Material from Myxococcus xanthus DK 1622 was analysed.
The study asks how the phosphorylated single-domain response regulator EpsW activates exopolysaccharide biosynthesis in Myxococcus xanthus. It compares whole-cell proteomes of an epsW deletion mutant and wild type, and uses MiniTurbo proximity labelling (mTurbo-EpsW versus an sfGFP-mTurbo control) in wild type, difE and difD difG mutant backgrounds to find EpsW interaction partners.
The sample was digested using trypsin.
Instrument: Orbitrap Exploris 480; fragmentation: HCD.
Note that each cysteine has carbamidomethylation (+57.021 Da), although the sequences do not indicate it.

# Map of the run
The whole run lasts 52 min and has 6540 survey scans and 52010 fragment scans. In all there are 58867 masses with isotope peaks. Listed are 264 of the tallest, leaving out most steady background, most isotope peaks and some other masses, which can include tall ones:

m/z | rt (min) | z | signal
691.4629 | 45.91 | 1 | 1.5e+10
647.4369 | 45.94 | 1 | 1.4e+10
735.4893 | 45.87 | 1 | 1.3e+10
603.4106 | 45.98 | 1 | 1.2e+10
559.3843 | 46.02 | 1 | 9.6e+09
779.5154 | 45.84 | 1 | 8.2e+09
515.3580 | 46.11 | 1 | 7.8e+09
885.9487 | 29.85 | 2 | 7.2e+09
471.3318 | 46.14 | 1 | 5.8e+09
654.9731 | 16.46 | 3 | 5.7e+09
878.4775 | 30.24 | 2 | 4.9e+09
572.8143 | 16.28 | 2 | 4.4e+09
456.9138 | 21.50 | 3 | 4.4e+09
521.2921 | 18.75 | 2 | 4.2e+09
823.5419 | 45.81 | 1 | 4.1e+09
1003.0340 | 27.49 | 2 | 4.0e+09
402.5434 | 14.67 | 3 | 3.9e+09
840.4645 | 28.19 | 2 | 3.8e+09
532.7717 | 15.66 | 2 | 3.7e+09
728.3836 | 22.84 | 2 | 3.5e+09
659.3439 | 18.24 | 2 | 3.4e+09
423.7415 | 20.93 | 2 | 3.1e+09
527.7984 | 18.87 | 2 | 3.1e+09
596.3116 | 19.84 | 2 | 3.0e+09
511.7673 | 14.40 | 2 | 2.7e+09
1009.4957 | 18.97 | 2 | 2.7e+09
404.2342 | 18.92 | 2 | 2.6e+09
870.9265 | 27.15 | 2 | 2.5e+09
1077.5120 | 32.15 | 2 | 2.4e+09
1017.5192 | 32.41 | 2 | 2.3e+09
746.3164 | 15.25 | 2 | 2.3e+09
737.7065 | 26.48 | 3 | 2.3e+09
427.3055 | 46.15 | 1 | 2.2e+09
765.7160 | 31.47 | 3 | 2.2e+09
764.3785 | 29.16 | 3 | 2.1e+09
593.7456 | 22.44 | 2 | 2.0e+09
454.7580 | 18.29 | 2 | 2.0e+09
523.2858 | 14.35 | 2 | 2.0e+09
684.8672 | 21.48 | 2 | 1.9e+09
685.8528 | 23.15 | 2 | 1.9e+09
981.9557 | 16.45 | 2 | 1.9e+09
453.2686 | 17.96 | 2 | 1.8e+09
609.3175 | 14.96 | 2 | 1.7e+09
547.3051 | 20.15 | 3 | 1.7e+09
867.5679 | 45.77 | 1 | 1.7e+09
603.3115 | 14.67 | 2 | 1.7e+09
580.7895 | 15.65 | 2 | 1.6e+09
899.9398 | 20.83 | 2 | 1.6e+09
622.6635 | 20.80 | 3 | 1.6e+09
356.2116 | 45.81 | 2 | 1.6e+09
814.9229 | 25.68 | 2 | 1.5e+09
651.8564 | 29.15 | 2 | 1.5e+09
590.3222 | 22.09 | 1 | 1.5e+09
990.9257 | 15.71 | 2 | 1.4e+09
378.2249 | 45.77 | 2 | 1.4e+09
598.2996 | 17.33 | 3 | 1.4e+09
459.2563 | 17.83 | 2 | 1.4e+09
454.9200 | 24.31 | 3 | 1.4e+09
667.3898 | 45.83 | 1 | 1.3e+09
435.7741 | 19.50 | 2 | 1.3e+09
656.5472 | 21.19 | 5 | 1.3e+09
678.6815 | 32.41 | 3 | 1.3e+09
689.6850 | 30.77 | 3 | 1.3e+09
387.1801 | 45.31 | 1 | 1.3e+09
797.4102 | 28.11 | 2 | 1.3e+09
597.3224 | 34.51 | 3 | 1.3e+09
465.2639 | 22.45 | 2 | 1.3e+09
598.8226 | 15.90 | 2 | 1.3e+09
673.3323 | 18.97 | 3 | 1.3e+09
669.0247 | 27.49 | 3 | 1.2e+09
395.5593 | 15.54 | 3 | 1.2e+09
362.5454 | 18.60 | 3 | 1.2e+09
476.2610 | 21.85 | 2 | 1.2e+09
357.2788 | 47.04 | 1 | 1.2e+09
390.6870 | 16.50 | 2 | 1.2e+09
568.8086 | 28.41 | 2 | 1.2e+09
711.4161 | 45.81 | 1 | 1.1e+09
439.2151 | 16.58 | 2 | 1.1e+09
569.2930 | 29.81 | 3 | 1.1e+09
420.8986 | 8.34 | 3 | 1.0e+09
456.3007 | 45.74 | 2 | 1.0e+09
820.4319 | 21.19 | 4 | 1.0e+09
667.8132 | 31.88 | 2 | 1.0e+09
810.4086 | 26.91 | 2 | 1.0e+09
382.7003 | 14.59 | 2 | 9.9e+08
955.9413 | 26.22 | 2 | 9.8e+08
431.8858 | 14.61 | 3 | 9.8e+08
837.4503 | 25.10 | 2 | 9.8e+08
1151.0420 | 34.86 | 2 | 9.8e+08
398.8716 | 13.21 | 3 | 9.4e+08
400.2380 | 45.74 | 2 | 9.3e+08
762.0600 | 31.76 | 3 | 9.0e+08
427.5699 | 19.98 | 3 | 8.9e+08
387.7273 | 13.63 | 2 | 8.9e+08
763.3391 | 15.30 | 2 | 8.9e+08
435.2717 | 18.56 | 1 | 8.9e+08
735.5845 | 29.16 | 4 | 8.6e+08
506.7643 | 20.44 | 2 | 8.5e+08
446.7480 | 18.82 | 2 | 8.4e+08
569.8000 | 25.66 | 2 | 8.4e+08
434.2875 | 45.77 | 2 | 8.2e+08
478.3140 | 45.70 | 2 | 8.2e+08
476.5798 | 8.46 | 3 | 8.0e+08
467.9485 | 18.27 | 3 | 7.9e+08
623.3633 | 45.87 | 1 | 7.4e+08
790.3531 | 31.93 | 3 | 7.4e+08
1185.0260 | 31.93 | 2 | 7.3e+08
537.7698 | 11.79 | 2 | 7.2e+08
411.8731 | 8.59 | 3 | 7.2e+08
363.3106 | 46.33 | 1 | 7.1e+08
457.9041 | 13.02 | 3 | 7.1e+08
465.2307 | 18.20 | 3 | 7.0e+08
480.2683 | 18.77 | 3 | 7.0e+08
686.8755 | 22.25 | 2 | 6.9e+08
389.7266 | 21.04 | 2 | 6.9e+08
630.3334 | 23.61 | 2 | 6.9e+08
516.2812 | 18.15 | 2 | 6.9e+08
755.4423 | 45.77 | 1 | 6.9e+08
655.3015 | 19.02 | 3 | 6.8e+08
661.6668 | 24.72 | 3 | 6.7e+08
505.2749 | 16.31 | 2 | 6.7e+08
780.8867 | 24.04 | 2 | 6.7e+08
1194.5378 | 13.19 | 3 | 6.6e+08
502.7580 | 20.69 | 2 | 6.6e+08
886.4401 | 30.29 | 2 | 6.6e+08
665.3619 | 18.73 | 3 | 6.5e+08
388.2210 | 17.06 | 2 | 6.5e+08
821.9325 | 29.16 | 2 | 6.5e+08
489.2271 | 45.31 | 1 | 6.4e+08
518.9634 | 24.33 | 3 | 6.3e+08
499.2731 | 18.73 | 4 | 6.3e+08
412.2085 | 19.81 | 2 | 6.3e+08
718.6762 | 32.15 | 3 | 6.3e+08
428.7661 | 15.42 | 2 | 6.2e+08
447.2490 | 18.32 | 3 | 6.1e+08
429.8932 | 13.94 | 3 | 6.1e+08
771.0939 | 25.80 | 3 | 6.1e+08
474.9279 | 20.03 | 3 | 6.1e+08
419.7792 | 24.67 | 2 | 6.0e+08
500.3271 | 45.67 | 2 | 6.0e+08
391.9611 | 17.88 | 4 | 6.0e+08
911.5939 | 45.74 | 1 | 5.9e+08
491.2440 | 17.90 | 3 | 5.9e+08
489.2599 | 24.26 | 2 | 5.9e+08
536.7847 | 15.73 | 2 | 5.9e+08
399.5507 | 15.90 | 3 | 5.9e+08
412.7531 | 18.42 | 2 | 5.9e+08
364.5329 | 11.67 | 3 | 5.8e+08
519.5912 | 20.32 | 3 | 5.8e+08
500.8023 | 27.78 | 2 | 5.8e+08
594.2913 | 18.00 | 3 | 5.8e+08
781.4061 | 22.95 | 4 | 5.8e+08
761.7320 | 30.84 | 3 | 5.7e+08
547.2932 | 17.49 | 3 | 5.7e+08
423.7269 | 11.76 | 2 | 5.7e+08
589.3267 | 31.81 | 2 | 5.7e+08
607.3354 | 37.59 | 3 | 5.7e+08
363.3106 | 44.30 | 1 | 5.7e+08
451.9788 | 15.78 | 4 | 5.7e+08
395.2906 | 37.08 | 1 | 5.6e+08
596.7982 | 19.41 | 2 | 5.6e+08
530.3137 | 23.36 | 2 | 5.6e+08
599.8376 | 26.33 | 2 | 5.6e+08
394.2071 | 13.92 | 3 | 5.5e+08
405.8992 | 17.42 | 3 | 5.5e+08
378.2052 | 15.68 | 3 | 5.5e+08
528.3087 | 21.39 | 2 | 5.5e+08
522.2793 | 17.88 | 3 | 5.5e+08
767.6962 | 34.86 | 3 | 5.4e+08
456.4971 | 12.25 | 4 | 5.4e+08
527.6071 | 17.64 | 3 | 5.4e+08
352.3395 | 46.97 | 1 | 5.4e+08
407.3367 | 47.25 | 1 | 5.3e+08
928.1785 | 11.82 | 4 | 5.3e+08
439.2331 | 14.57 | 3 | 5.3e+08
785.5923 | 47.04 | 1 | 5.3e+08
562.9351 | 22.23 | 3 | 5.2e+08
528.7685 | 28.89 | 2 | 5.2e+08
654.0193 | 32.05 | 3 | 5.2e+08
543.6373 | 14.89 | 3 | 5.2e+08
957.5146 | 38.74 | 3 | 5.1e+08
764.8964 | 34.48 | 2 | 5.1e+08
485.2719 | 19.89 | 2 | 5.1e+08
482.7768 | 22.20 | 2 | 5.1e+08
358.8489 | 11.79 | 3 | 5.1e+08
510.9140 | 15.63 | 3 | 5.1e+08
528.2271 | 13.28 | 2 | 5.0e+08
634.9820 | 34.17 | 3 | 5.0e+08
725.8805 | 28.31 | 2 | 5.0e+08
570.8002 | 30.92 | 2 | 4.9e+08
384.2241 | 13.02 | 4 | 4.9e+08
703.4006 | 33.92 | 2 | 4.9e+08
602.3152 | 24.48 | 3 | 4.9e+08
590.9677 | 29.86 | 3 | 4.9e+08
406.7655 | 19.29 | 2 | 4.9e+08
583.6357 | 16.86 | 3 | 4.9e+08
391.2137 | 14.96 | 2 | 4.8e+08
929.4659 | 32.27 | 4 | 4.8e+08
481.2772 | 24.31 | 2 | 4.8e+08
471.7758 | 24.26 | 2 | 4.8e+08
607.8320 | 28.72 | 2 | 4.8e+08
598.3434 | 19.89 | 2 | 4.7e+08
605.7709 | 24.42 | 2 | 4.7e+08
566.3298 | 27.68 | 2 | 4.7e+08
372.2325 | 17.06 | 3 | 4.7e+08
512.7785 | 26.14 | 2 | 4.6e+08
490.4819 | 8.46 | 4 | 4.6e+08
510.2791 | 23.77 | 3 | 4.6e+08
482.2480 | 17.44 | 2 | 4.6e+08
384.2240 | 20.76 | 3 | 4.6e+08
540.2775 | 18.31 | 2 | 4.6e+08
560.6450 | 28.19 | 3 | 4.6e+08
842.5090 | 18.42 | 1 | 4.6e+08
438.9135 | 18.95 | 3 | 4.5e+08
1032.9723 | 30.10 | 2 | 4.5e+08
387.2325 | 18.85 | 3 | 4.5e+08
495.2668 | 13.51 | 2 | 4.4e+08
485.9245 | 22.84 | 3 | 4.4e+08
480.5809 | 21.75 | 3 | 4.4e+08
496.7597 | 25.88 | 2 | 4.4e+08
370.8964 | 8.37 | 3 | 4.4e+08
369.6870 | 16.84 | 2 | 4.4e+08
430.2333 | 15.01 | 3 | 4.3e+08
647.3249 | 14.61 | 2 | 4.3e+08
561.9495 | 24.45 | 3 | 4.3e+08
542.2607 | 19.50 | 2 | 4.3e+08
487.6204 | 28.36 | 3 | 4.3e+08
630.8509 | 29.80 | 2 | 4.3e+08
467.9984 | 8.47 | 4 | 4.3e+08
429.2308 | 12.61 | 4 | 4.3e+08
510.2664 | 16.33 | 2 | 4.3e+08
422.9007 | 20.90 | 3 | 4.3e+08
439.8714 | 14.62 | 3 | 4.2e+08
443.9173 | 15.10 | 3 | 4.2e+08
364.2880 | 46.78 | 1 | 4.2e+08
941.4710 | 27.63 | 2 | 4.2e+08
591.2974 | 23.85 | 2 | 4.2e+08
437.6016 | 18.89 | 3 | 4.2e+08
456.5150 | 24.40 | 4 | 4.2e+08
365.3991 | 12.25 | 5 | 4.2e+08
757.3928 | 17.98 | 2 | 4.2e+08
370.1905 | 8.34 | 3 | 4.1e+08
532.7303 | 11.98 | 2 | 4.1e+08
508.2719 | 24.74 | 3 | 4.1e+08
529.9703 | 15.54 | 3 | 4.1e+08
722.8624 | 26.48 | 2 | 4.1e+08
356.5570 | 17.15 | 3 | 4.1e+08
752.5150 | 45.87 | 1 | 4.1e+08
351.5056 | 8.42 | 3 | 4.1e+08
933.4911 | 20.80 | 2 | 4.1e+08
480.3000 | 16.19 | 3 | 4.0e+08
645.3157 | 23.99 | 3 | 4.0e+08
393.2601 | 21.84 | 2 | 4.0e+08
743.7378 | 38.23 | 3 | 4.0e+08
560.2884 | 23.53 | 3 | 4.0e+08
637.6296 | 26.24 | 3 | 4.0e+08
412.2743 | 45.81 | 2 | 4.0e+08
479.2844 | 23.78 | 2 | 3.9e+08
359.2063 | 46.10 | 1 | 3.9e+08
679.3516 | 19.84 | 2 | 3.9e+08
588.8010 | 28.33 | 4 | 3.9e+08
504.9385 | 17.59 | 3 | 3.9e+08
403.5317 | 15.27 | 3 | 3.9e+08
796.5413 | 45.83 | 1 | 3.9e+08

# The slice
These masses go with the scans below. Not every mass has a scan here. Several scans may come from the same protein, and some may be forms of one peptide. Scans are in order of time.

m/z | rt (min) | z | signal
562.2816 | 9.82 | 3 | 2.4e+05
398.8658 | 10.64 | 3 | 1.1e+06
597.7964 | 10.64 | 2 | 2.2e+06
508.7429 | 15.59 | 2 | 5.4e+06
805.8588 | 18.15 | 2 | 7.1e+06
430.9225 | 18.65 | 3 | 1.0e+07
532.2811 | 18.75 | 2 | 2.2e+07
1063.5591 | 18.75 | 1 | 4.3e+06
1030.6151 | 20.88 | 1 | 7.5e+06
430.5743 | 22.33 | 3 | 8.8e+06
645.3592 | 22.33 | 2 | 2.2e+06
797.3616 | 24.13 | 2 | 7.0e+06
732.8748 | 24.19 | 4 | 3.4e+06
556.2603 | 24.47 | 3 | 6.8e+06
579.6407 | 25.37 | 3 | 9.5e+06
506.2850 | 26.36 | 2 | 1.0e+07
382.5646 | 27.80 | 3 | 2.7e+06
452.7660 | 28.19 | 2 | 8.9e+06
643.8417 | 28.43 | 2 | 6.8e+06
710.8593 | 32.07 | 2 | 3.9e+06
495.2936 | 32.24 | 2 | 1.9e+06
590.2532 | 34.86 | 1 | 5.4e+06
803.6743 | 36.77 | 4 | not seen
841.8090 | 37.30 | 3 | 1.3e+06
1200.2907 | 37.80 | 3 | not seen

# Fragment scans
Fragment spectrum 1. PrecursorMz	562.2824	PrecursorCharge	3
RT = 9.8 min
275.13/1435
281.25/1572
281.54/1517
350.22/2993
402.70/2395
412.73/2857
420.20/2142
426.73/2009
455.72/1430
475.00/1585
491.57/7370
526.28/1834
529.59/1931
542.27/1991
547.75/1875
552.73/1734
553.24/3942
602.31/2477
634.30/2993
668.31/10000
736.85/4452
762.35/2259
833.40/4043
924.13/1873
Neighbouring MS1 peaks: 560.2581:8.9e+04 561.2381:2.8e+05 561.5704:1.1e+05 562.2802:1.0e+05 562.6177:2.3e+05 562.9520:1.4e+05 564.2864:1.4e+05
Annotated peaks: int(HH) 275.13, b3 350.22, b7(2+) 426.73, y13(3+) 491.57, b9(2+) 526.28, y10(2+) 542.27, b5 602.31, y6 634.30, y12(2+) 668.31, y13(2+) 736.85, y7 762.35, y8 833.40
Best hit: VLHHDLHAQAGMAER [strong, 90%]
Source protein: Serine/threonine-protein kinase pkn2 (pkn2, P54736)

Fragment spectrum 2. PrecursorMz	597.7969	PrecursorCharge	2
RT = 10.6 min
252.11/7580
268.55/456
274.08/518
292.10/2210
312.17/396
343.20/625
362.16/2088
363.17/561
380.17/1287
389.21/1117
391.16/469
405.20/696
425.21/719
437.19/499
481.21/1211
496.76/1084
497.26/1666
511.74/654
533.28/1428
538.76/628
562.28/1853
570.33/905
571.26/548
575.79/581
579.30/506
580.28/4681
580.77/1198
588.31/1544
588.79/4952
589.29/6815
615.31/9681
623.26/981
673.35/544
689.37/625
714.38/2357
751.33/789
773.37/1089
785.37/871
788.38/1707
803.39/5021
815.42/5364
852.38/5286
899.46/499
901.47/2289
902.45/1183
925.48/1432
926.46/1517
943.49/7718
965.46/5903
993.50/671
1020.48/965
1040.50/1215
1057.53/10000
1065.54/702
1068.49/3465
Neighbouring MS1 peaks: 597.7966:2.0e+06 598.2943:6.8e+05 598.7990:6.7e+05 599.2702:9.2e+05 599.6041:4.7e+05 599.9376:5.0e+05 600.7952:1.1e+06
Annotated peaks: b2 252.11, b3-18 362.16, b3 380.17, y3 389.21, b4 481.21, b5-18 562.28, b5 580.28, precursor-18(2+) 588.79, precursor-17(2+) 589.29, y5 615.31, y6 714.38, y7 815.42, y8-18 925.48, y8-17 926.46, y8 943.49, b9 1020.48, y9-17 1040.50, y9 1057.53
Best hit: HNQTVPEVDR [very strong, 99%]
Source protein: Serine/threonine-protein kinase pkn2 (pkn2, P54736)

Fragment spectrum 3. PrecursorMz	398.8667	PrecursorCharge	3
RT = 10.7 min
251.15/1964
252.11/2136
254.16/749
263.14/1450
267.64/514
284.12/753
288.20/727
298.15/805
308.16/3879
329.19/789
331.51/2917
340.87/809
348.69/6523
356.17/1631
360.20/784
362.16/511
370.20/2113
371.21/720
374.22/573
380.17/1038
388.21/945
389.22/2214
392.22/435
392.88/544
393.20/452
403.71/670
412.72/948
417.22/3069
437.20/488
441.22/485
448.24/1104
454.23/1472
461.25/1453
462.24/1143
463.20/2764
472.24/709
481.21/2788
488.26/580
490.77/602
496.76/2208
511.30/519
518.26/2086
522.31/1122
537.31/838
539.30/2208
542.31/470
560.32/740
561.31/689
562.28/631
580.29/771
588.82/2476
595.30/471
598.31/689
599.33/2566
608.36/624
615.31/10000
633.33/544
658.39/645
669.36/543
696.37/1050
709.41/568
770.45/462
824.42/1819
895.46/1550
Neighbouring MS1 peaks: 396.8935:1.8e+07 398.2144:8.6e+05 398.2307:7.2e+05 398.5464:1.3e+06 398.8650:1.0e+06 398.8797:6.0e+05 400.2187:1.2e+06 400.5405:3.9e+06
Same neutral mass as scan 2, at another charge and at about the same time. Shared peaks include scan 2's b2, b3, b4, b5, y3 and y5.
Annotated peaks: b2 252.11, y5(2+) 308.16, y6-18(2+) 348.69, b3-18 362.16, y3-18 371.21, b3 380.17, y3 389.22, b4-18 463.20, y8(2+) 472.24, b4 481.21, y4 518.26, b5-18 562.28, b5 580.29, y5 615.31, y6-18 696.37
Best hit: HNQTVPEVDR [very strong, 99%]
Source protein: Serine/threonine-protein kinase pkn2 (pkn2, P54736)
Probably mixed in: TVPADTAAYKR [z=3] - y4 537.31, y5 608.36, y7 824.42, y8 895.46

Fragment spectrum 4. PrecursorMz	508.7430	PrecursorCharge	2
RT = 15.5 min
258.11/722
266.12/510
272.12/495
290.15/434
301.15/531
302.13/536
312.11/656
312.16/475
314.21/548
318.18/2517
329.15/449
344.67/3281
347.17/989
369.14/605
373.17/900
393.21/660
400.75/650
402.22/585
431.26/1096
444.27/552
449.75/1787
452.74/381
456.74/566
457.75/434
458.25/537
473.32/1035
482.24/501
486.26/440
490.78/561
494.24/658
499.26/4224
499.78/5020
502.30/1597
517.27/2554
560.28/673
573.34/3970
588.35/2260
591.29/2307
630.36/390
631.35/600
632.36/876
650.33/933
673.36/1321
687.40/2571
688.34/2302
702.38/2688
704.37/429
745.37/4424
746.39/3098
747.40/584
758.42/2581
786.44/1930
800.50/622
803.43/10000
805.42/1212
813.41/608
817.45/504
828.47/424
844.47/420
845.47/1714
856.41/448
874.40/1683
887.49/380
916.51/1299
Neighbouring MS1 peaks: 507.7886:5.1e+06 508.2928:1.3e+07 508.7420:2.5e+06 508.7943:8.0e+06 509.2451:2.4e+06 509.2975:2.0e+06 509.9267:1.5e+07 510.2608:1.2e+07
Annotated peaks: b3 272.12, y2 290.15, a4 301.15, b4 329.15, y6(2+) 344.67, y3 347.17, y4 494.24, y5 591.29, y6 688.34, y7 745.37, y8 874.40
Best hit: AAEGPPFGDR [very strong, 99%]
Source protein: Serine/threonine-protein kinase pkn2 (pkn2, P54736)
Probably mixed in: VLTEAAINGK [z=2] - b3 314.21, y3 318.18, y4 431.26, y5 502.30, y6 573.34, y7 702.38, y8 803.43, y9 916.51

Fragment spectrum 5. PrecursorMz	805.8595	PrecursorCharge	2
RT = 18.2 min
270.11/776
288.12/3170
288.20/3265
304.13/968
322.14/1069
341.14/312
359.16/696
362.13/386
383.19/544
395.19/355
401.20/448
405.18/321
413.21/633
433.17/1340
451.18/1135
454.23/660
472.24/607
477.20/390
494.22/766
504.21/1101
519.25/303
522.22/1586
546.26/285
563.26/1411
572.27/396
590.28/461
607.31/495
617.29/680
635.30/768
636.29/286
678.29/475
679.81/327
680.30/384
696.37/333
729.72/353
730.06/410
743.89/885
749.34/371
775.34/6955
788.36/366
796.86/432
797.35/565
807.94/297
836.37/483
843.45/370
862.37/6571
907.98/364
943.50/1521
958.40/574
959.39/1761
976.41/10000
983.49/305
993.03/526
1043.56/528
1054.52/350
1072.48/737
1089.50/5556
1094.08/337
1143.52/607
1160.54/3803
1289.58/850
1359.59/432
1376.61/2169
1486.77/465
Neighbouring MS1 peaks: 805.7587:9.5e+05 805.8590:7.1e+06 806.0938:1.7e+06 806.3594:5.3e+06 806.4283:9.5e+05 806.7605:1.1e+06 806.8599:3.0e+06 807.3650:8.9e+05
Annotated peaks: int(SEA-18) 270.11, int(SEA) 288.12, y2 288.20, b3-18 304.13, b3 322.14, int(SEAL) 401.20, b4-18 433.17, b4 451.18, b5-18 504.21, b5 522.22, y4 563.26, a6 607.31, b6-18 617.29, b6 635.30, y11-18(2+) 636.29, y5 678.29, y12-18(2+) 679.81, y12-17(2+) 680.30, b7 749.34, y6 775.34, precursor-18(2+) 796.86, precursor-17(2+) 797.35, b8 836.37, y7 862.37, y8-18 958.40, y8-17 959.39, y8 976.41, y9-17 1072.48, y9 1089.50, y10-17 1143.52, y10 1160.54, y11 1289.58, y12-17 1359.59, y12 1376.61
Best hit: AYSEALNSPDCDIR [very strong, 99%]
Source protein: Serine/threonine-protein kinase pkn2 (pkn2, P54736)

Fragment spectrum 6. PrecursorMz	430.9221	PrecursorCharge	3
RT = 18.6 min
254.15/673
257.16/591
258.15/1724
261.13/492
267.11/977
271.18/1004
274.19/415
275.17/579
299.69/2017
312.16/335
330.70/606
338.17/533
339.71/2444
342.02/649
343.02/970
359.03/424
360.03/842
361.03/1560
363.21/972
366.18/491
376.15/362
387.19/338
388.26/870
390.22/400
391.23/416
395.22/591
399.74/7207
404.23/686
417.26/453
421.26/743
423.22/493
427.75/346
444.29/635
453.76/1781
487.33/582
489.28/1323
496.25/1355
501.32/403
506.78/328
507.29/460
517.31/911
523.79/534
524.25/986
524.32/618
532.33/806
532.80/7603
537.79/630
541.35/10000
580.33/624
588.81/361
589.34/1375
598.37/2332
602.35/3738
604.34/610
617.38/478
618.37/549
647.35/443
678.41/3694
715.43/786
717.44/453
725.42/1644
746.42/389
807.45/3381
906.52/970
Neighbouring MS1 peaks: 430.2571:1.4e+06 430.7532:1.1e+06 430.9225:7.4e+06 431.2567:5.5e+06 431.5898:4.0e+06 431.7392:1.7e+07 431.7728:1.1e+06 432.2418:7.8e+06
Annotated peaks: y2-17 257.16, int(SAV) 258.15, int(EH) 267.11, y5(2+) 271.18, y2 274.19, y6(2+) 339.71, int(VEH) 366.18, int(SAVE) 387.19, y7-18(2+) 395.22, y7(2+) 404.23, y4 444.29, y8(2+) 453.76, y9(2+) 489.28, y10-18(2+) 523.79, y5-17 524.32, y10(2+) 532.80, y5 541.35, y11-18(2+) 580.33, y11(2+) 589.34, y6 678.41, y7 807.45, y8 906.52
Best hit: LLSAVEHPAVVR [very strong, 99%]
Source protein: Serine/threonine-protein kinase pkn2 (pkn2, P54736)
Probably mixed in: M[+15.9949]IDVLQK [z=2] - b2 261.13, y2 275.17, b3 376.15, y3 388.26, y5 602.35, y6 715.43

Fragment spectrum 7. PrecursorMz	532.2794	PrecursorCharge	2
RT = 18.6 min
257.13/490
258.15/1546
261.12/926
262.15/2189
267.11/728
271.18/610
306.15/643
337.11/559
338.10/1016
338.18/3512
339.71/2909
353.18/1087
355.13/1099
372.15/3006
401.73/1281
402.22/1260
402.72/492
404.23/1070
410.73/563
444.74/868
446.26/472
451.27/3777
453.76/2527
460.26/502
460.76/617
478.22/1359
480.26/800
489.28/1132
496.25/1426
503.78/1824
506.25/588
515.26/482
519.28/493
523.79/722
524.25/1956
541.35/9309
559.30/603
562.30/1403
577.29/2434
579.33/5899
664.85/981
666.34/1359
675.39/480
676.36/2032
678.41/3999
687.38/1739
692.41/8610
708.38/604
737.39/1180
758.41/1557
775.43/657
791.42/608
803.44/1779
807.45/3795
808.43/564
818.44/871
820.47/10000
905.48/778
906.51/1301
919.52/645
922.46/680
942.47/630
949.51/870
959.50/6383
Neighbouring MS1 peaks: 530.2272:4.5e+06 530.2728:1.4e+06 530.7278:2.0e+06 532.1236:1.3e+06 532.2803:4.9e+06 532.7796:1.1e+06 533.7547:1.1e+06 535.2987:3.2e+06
Annotated peaks: y2 338.18, b3-17 355.13, b3 372.15, y6-17(2+) 402.22, y3 451.27, y4-17 562.30, y4 579.33, y5 692.41, y6-17 803.44, y6 820.47, y7 949.51
Best hit: NEQLQLYR [very strong, 99%]
Source protein: Serine/threonine-protein kinase pkn2 (pkn2, P54736)

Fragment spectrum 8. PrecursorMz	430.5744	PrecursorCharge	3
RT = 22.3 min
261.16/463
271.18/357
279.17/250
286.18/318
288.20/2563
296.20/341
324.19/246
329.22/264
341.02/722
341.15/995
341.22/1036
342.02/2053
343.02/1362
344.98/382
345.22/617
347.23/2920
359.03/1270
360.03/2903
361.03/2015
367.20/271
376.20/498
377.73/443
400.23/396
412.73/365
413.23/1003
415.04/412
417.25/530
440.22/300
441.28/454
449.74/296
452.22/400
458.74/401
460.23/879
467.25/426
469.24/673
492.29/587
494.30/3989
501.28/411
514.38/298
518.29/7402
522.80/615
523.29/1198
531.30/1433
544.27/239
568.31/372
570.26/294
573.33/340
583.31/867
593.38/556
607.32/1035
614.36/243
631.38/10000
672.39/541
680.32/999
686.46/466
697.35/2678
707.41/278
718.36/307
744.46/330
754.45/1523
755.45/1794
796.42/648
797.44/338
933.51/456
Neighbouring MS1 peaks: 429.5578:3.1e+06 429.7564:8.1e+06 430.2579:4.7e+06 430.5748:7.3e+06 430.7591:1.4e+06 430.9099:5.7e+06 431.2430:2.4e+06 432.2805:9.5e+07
Annotated peaks: a3 329.22, int(PEN) 341.15, y3 347.23, int(PENV) 440.22, y8-17(2+) 458.74, y8(2+) 467.25, int(KPEN) 469.24, y4 494.30, y9-17(2+) 522.80, y9(2+) 531.30, b5 583.31, y5 593.38, b6-17 680.32, b6 697.35, y6 707.41, b7 796.42, y8 933.51
Best hit: DLKPENVFISK [very strong, 99%]
Source protein: Serine/threonine-protein kinase pkn2 (pkn2, P54736)

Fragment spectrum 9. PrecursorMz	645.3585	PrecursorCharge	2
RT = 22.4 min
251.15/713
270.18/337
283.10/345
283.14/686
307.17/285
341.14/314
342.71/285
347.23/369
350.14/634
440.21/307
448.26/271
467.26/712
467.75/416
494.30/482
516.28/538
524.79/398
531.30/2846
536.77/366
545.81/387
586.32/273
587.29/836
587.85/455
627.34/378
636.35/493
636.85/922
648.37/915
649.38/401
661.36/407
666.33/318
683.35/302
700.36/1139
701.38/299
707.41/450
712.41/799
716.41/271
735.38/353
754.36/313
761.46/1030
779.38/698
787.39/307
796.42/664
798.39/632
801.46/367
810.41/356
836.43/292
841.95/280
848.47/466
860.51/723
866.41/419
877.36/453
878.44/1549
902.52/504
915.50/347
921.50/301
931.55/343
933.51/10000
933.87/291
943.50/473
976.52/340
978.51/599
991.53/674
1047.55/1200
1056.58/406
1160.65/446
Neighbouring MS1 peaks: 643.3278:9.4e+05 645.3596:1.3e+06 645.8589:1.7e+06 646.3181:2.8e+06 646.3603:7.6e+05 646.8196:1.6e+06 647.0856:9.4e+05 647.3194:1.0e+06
Same neutral mass as scan 8, at another charge and at about the same time. Recurring here: scan 8's b7, y3, y4, y6, y8, y8(2+) and y9(2+).
Annotated peaks: int(PEN) 341.14, y3 347.23, y8(2+) 467.26, y4 494.30, y9(2+) 531.30, int(PENVF) 587.29, y10(2+) 587.85, precursor-18(2+) 636.35, precursor-17(2+) 636.85, y6 707.41, b7 796.42, y8-18 915.50, y8 933.51, b8 943.50, b9 1056.58
Best hit: DLKPENVFISK [very strong, 99%]
Source protein: Serine/threonine-protein kinase pkn2 (pkn2, P54736)

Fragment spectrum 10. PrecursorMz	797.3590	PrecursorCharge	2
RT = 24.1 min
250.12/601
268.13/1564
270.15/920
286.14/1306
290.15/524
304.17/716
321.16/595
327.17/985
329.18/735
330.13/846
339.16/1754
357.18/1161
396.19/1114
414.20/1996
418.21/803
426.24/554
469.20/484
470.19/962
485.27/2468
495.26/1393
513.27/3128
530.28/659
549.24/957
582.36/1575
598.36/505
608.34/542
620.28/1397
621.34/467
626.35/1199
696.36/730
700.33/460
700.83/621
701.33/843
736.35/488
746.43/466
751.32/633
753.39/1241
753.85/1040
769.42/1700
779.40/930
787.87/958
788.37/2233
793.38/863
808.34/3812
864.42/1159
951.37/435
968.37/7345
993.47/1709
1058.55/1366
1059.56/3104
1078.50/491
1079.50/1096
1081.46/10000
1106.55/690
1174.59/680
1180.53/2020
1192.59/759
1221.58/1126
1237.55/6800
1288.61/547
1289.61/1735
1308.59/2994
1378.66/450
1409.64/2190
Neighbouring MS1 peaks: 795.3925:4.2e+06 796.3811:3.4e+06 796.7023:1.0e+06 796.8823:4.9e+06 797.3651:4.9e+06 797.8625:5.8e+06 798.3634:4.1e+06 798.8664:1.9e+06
Annotated peaks: b3-18 268.13, int(PTA) 270.15, b3 286.14, y2 290.15, int(PTAG) 327.17, a4 329.18, b4-18 339.16, b4 357.18, b5-18 396.19, b5 414.20, y3 418.21, int(PTAGV) 426.24, a6 485.27, b6-18 495.26, b6 513.27, y4 549.24, a7 598.36, b7-18 608.34, y5 620.28, b7 626.35, y6 751.32, y14(2+) 753.85, y7 808.34, y8 968.37, y9 1081.46, y10 1180.53, y11 1237.55, y12 1308.59, y13 1409.64
Best hit: SPTAGVLCGMAMQDR [very strong, 99%]
Source protein: Serine/threonine-protein kinase pkn2 (pkn2, P54736)

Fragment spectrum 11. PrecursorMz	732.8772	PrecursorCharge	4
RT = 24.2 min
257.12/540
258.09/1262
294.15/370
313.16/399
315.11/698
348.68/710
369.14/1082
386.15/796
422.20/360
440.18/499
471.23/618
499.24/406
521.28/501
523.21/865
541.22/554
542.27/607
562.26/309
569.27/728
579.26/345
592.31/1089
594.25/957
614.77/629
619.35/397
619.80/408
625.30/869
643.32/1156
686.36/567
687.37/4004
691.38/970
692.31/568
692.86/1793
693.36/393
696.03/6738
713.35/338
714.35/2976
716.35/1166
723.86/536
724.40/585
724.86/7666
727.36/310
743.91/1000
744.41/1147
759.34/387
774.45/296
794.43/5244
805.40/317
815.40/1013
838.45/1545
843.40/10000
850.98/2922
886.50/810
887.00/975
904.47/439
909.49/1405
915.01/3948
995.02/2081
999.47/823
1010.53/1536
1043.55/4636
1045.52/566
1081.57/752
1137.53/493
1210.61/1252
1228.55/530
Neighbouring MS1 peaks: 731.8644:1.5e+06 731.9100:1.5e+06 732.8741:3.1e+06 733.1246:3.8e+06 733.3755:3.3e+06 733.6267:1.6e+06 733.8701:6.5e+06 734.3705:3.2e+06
Annotated peaks: int(PC) 258.09, b6-18(2+) 313.16, int(PCG) 315.11, b7-18(2+) 348.68, int(PCGA) 386.15, b8(2+) 422.20, b4 471.23, int(PCGAI) 499.24, b5 542.27, b12(2+) 614.77, b6-18 625.30, b6 643.32, a7 686.36, y11(2+) 687.37, y18(3+) 696.03, b7 714.35, y12(2+) 743.91, y12(2+) 13C 744.41, y13(2+) 794.43, a8 815.40, b8 843.40, y14(2+) 850.98, y15(2+) 886.50, y15(2+) 13C 887.00, y16(2+) 915.01, y17(2+) 995.02, y18(2+) 1043.55, b12 1228.55
Best hit: NRAEATAEPCGAITLPGRNEQLQLYR [strong, 90%]
Source protein: Serine/threonine-protein kinase pkn2 (pkn2, P54736)

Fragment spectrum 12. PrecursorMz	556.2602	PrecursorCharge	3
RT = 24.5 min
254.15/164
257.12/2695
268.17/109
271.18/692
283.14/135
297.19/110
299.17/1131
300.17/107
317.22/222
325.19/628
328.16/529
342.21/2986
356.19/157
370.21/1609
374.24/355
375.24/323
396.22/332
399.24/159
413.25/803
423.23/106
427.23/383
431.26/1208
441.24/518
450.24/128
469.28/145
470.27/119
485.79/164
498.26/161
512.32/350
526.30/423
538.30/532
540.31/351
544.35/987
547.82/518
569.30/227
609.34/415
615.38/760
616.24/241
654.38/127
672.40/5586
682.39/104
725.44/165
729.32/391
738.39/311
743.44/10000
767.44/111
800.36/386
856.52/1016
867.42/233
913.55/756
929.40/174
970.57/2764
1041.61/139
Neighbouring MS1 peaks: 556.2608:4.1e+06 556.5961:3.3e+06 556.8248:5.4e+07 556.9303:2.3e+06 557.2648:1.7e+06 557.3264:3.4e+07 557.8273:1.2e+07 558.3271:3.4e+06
Annotated peaks: y2-17 271.18, y3 375.24, y4 538.30, y5 609.34, b5 616.24, b6 729.32, y6 738.39, b7 800.36, y7 867.42, b8 929.40
Best hit: AHYEDLAEEAYSLR [strong, 90%]
Source protein: Serine/threonine-protein kinase pkn2 (pkn2, P54736)
Probably mixed in: AAGGIAGALGGIGK [z=2] - b4 257.12, y3 317.22, b5 370.21, y4 374.24, y5 431.26, y6 544.35, b8 569.30, y7 615.38, y8 672.40, b9 682.39, y9 743.44, y10 856.52, y11 913.55, y12 970.57, y13 1041.61

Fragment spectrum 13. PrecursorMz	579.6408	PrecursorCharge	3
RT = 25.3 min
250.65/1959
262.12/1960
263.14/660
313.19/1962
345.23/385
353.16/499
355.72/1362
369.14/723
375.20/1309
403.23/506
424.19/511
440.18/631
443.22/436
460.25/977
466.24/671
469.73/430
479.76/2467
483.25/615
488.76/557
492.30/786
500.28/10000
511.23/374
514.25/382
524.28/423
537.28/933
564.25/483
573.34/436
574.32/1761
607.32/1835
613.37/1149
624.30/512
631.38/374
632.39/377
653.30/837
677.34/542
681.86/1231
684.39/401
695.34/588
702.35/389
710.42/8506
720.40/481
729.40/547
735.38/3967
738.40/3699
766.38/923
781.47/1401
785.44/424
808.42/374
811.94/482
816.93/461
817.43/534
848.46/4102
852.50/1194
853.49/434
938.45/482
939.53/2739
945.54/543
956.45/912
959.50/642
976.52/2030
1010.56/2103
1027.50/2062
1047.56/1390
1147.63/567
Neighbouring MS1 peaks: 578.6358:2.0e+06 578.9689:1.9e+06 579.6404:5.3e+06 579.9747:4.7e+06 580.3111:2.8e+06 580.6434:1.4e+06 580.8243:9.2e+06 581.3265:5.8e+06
Annotated peaks: y4(2+) 250.65, b2 262.12, y6(2+) 355.72, b3 375.20, y3 403.23, int(SQHA) 424.19, b8(2+) 443.22, int(LSQH) 466.24, b9-18(2+) 469.73, y4-17 483.25, y4 500.28, b10(2+) 514.25, y11(2+) 574.32, y5 613.37, y13(2+) 681.86, y6 710.42, y14-18(2+) 729.40, y14(2+) 738.40, y7 781.47, y15(2+) 811.94, y8 852.50, b9-18 938.45, y9 939.53, b9 956.45, y10 1010.56, b10 1027.50, y11 1147.63
Best hit: NFLSQHASAAPLPLDR [very strong, 99%]
Source protein: Serine/threonine-protein kinase pkn2 (pkn2, P54736)

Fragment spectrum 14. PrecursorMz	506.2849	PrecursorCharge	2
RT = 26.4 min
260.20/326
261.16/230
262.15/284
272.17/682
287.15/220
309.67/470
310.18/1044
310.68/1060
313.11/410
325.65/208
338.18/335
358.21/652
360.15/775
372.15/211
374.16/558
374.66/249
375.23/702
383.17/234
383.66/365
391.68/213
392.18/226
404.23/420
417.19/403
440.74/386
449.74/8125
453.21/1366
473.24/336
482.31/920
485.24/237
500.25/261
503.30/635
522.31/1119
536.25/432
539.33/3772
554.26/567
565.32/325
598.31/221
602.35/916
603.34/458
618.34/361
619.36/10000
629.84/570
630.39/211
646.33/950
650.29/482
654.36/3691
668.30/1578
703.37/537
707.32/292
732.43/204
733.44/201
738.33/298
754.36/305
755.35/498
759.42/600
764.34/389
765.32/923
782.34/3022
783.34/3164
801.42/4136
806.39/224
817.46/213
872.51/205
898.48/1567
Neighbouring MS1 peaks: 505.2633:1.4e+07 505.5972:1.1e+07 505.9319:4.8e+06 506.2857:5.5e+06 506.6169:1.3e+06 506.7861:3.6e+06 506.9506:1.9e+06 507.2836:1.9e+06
Annotated peaks: y2 272.17, b3 358.21, int(PFD) 360.15, y8-18(2+) 440.74, y8(2+) 449.74, b4 473.24, y4 482.31, y5-17 522.31, y5 539.33, y6 654.36, y7 801.42, y8 898.48
Best hit: LPFDGPLPR [very strong, 99%]
Source protein: Serine/threonine-protein kinase pkn2 (pkn2, P54736)
Probably mixed in: HSLDTNNIPFLSR [z=3] - y2 262.15, b3 338.18, y3 375.23, b4 453.21, b5 554.26, y5 619.36, b6 668.30, b7 782.34

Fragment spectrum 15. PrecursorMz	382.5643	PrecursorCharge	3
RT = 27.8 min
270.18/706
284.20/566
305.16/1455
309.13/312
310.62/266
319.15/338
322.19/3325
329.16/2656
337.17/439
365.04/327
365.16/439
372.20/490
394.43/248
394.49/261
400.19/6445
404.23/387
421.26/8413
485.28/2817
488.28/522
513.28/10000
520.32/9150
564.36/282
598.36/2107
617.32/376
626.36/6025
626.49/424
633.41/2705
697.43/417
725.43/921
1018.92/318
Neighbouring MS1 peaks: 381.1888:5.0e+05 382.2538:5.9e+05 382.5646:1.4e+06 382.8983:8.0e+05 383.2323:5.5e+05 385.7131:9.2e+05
Annotated peaks: y2-17 305.16, y2 322.19, b3 329.16, a4 372.20, b4 400.19, y3-17 404.23, y3 421.26, a5 485.28, b5 513.28, y4 520.32, a6 598.36, b6 626.36, y5 633.41, a7 697.43, b7 725.43
Best hit: RGDALLVVFR [very strong, 99%]
Source protein: Serine/threonine-protein kinase pkn2 (pkn2, P54736)

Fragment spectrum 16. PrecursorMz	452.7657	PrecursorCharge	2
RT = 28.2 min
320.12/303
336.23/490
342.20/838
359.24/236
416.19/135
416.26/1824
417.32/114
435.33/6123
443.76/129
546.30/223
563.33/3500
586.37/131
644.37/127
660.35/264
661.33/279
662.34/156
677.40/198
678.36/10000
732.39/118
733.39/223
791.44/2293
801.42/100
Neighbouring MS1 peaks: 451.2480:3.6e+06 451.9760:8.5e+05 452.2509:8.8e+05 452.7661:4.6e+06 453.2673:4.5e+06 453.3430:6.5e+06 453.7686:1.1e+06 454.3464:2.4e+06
Annotated peaks: int(DFG) 320.12, b3 342.20, y3 359.24, y4 416.26, precursor-18(2+) 443.76, y5 563.33, y6-18 660.35, y6-17 661.33, y6 678.36, y7 791.44
Best hit: LLDFGIAR [very strong, 98%]
Source protein: Serine/threonine-protein kinase pkn2 (pkn2, P54736)

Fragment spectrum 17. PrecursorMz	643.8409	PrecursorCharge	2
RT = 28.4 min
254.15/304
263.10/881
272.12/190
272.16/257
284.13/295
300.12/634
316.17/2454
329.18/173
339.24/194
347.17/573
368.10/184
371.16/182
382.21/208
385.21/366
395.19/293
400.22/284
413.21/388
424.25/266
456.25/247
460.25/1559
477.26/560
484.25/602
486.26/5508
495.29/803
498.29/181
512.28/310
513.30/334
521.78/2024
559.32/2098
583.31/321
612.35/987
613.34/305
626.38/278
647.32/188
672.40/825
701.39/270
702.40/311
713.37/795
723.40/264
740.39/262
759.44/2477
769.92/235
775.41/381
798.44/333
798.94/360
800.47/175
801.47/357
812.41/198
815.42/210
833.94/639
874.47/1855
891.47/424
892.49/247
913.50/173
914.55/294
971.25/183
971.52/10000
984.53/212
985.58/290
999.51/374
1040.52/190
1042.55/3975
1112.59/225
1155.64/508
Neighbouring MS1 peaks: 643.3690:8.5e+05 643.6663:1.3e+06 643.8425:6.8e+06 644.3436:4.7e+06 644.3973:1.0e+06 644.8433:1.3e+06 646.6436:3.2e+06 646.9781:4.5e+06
Annotated peaks: int(APD) 284.13, int(PDS) 300.12, b3 316.17, y3 347.17, int(APDS) 371.16, int(VLDG) 385.21, int(PDSL) 413.21, y4 460.25, y9-18(2+) 477.26, y9(2+) 486.26, y10(2+) 521.78, y5 559.32, y6 672.40, y7 759.44, y8 874.47, y9 971.52, y10 1042.55, y11 1155.64
Best hit: MLAPDSLVLDGR [very strong, 99%]
Source protein: Serine/threonine-protein kinase pkn2 (pkn2, P54736)
Probably mixed in: FDAGIAEIISHYPPDRK [z=3] - b2 263.10, y5 612.35, y6 775.41, y8 999.51, y9 1112.59

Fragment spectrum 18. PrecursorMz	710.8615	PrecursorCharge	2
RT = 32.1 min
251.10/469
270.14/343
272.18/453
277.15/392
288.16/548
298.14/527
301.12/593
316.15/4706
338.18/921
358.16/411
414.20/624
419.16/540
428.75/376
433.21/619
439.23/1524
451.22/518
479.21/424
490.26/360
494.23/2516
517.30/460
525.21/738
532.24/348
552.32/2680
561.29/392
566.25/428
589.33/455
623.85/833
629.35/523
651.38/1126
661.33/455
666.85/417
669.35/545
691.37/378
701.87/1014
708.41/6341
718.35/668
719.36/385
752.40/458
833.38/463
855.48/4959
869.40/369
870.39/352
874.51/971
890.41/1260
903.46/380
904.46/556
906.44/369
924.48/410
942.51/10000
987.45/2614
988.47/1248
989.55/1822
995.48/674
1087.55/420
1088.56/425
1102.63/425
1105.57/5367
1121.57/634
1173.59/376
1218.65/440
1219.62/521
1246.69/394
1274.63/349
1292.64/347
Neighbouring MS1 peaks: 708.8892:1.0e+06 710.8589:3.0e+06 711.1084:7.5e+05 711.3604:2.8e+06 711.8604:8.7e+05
Annotated peaks: int(YS) 251.10, int(LY) 277.15, a3 288.16, b3-18 298.14, b3 316.15, y2 338.18, y3 439.23, a4 451.22, b4 479.21, y4 552.32, b5 566.25, y5 651.38, y6-17 691.37, y6 708.41, y7 855.48, b8 869.40, y8 942.51, y9-18 1087.55, y9-18 13C 1088.56, y9 1105.57, y10 1218.65
Best hit: SDLYSFGVLTYR [very strong, 99%]
Source protein: Serine/threonine-protein kinase pkn2 (pkn2, P54736)

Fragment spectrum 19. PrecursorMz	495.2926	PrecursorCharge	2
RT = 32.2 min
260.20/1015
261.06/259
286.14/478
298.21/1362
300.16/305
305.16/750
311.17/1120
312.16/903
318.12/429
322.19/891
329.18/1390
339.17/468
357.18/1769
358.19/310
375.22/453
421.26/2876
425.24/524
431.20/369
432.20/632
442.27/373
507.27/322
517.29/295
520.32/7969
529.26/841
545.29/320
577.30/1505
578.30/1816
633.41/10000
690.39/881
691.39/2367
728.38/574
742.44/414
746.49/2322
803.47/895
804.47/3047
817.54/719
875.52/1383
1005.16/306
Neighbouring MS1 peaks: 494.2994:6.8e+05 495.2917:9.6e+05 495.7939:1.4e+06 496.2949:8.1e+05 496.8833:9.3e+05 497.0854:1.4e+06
Compared with scan 15, this peptide measures about 156.10 Da lighter. Shared peaks include scan 15's y2, y3, y4 and y5. Moved by the same mass: scan 15's b5 to 357.18 (b4 here).
Annotated peaks: int(DAL) 300.16, y2-17 305.16, y2 322.19, a4 329.18, b4-18 339.17, b4 357.18, y3 421.26, y4 520.32, y5 633.41, y6 746.49, y7 817.54
Best hit: GDALLVVFR [very strong, 99%]
Source protein: Serine/threonine-protein kinase pkn2 (pkn2, P54736)
Probably mixed in: LALLAMDLK [z=2] - y2 260.20, b3 298.21, y3 375.22, y5 577.30, y6 690.39, y7 803.47

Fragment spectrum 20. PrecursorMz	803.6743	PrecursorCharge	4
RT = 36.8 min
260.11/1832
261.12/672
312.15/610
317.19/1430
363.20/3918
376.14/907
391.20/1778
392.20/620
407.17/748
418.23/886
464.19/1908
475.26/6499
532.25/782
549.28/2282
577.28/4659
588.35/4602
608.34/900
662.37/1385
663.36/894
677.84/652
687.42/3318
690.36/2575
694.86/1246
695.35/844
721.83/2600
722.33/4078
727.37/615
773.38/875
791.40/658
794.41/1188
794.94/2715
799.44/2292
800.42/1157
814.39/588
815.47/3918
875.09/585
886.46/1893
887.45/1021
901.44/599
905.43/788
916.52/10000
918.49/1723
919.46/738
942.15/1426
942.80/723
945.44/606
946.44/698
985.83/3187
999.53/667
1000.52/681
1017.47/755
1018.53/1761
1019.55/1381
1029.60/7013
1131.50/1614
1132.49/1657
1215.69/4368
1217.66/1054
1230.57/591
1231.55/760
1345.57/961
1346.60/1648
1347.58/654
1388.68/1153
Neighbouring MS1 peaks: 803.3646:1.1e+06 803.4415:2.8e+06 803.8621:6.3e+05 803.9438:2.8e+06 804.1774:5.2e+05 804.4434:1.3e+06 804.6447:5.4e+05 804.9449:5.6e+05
Annotated peaks: y13(2+) 694.86, y8 799.44, y9 886.46, y10 999.53, y13 1388.68
Best hit: LVEPDAASSVSQIGVVLGTPEYLSPEQAVGAK [weak, 60%]
Source protein: Serine/threonine-protein kinase pkn2 (pkn2, P54736), if the peptide is right
Probably mixed in: YPDVDAMLEDFYK [z=2] - b2 261.12, y6 814.39, y7 945.44, y9 1131.50, y10 1230.57

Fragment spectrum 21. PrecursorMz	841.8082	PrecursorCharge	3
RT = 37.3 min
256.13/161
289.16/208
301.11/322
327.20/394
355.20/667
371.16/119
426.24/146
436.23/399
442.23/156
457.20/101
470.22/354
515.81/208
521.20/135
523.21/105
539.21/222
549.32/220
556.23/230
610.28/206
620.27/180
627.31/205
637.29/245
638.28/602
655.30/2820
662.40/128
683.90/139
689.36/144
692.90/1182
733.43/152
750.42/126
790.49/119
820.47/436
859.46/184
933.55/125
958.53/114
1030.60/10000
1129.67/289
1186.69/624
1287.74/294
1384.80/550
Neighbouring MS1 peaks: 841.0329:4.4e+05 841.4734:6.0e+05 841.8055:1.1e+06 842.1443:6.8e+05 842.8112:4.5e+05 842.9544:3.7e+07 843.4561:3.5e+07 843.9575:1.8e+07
Annotated peaks: none
Best hit: no reliable match

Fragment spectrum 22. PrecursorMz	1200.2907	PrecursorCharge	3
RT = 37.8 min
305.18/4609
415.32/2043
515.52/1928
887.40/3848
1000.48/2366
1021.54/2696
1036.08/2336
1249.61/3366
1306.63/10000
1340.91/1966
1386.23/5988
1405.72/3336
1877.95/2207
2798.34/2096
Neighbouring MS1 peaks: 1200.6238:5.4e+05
Annotated peaks: y3 305.18, b9 887.40, b10 1000.48, y10 1021.54, y21(2+) 1036.08, y12 1249.61, y13 1306.63, y14 1405.72
Best hit: AEMAQDVAALQAAGVTPGLSVVLVGNNPASQAYVASK picked at isotope +1 [weak, 60%]
Source protein: Bifunctional protein FolD 1 (folD1, Q1DA76), if the peptide is right

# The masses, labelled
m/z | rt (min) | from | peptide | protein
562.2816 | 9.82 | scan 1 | VLHHDLHAQAGMAER | pkn2
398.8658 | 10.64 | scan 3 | HNQTVPEVDR | pkn2
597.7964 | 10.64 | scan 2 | HNQTVPEVDR | pkn2
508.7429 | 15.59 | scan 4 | AAEGPPFGDR | pkn2
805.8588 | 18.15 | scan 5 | AYSEALNSPDCDIR | pkn2
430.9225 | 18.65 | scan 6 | LLSAVEHPAVVR | pkn2
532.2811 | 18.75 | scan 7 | NEQLQLYR | pkn2
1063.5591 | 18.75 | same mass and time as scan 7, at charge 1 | NEQLQLYR | pkn2
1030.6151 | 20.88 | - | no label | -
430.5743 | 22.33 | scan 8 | DLKPENVFISK | pkn2
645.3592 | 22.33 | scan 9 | DLKPENVFISK | pkn2
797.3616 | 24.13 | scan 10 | SPTAGVLCGMAMQDR | pkn2
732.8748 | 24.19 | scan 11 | NRAEATAEPCGAITLPGRNEQLQLYR | pkn2
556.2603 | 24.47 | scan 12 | AHYEDLAEEAYSLR | pkn2
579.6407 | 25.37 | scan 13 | NFLSQHASAAPLPLDR | pkn2
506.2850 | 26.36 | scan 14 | LPFDGPLPR | pkn2
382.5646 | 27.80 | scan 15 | RGDALLVVFR | pkn2
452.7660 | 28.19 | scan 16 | LLDFGIAR | pkn2
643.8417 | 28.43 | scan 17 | MLAPDSLVLDGR | pkn2
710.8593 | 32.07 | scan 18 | SDLYSFGVLTYR | pkn2
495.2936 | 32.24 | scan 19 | GDALLVVFR | pkn2
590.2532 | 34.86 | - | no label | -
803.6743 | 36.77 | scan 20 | LVEPDAASSVSQIGVVLGTPEYLSPEQAVGAK (uncertain) | pkn2, if the peptide is right
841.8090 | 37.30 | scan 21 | no label | -
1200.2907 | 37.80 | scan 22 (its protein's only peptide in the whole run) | AEMAQDVAALQAAGVTPGLSVVLVGNNPASQAYVASK picked at isotope +1 (uncertain) | folD1, if the peptide is right (rests on one peptide)

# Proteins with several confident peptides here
- Scans 1, 2, 3, 4, 5, 6, 7, 8, 9, 10, 11, 12, 13, 14, 15, 16, 17, 18 and 19: 17 peptides of Serine/threonine-protein kinase pkn2 (pkn2, P54736). These scans cover residues 1-12, 43-57, 64-75, 135-145, 154-161, 198-209, 215-239, 443-467, 471-480, 530-555, 559-568, 728-741 and 763-776 of its 830 residues. Scan 20 may belong here too.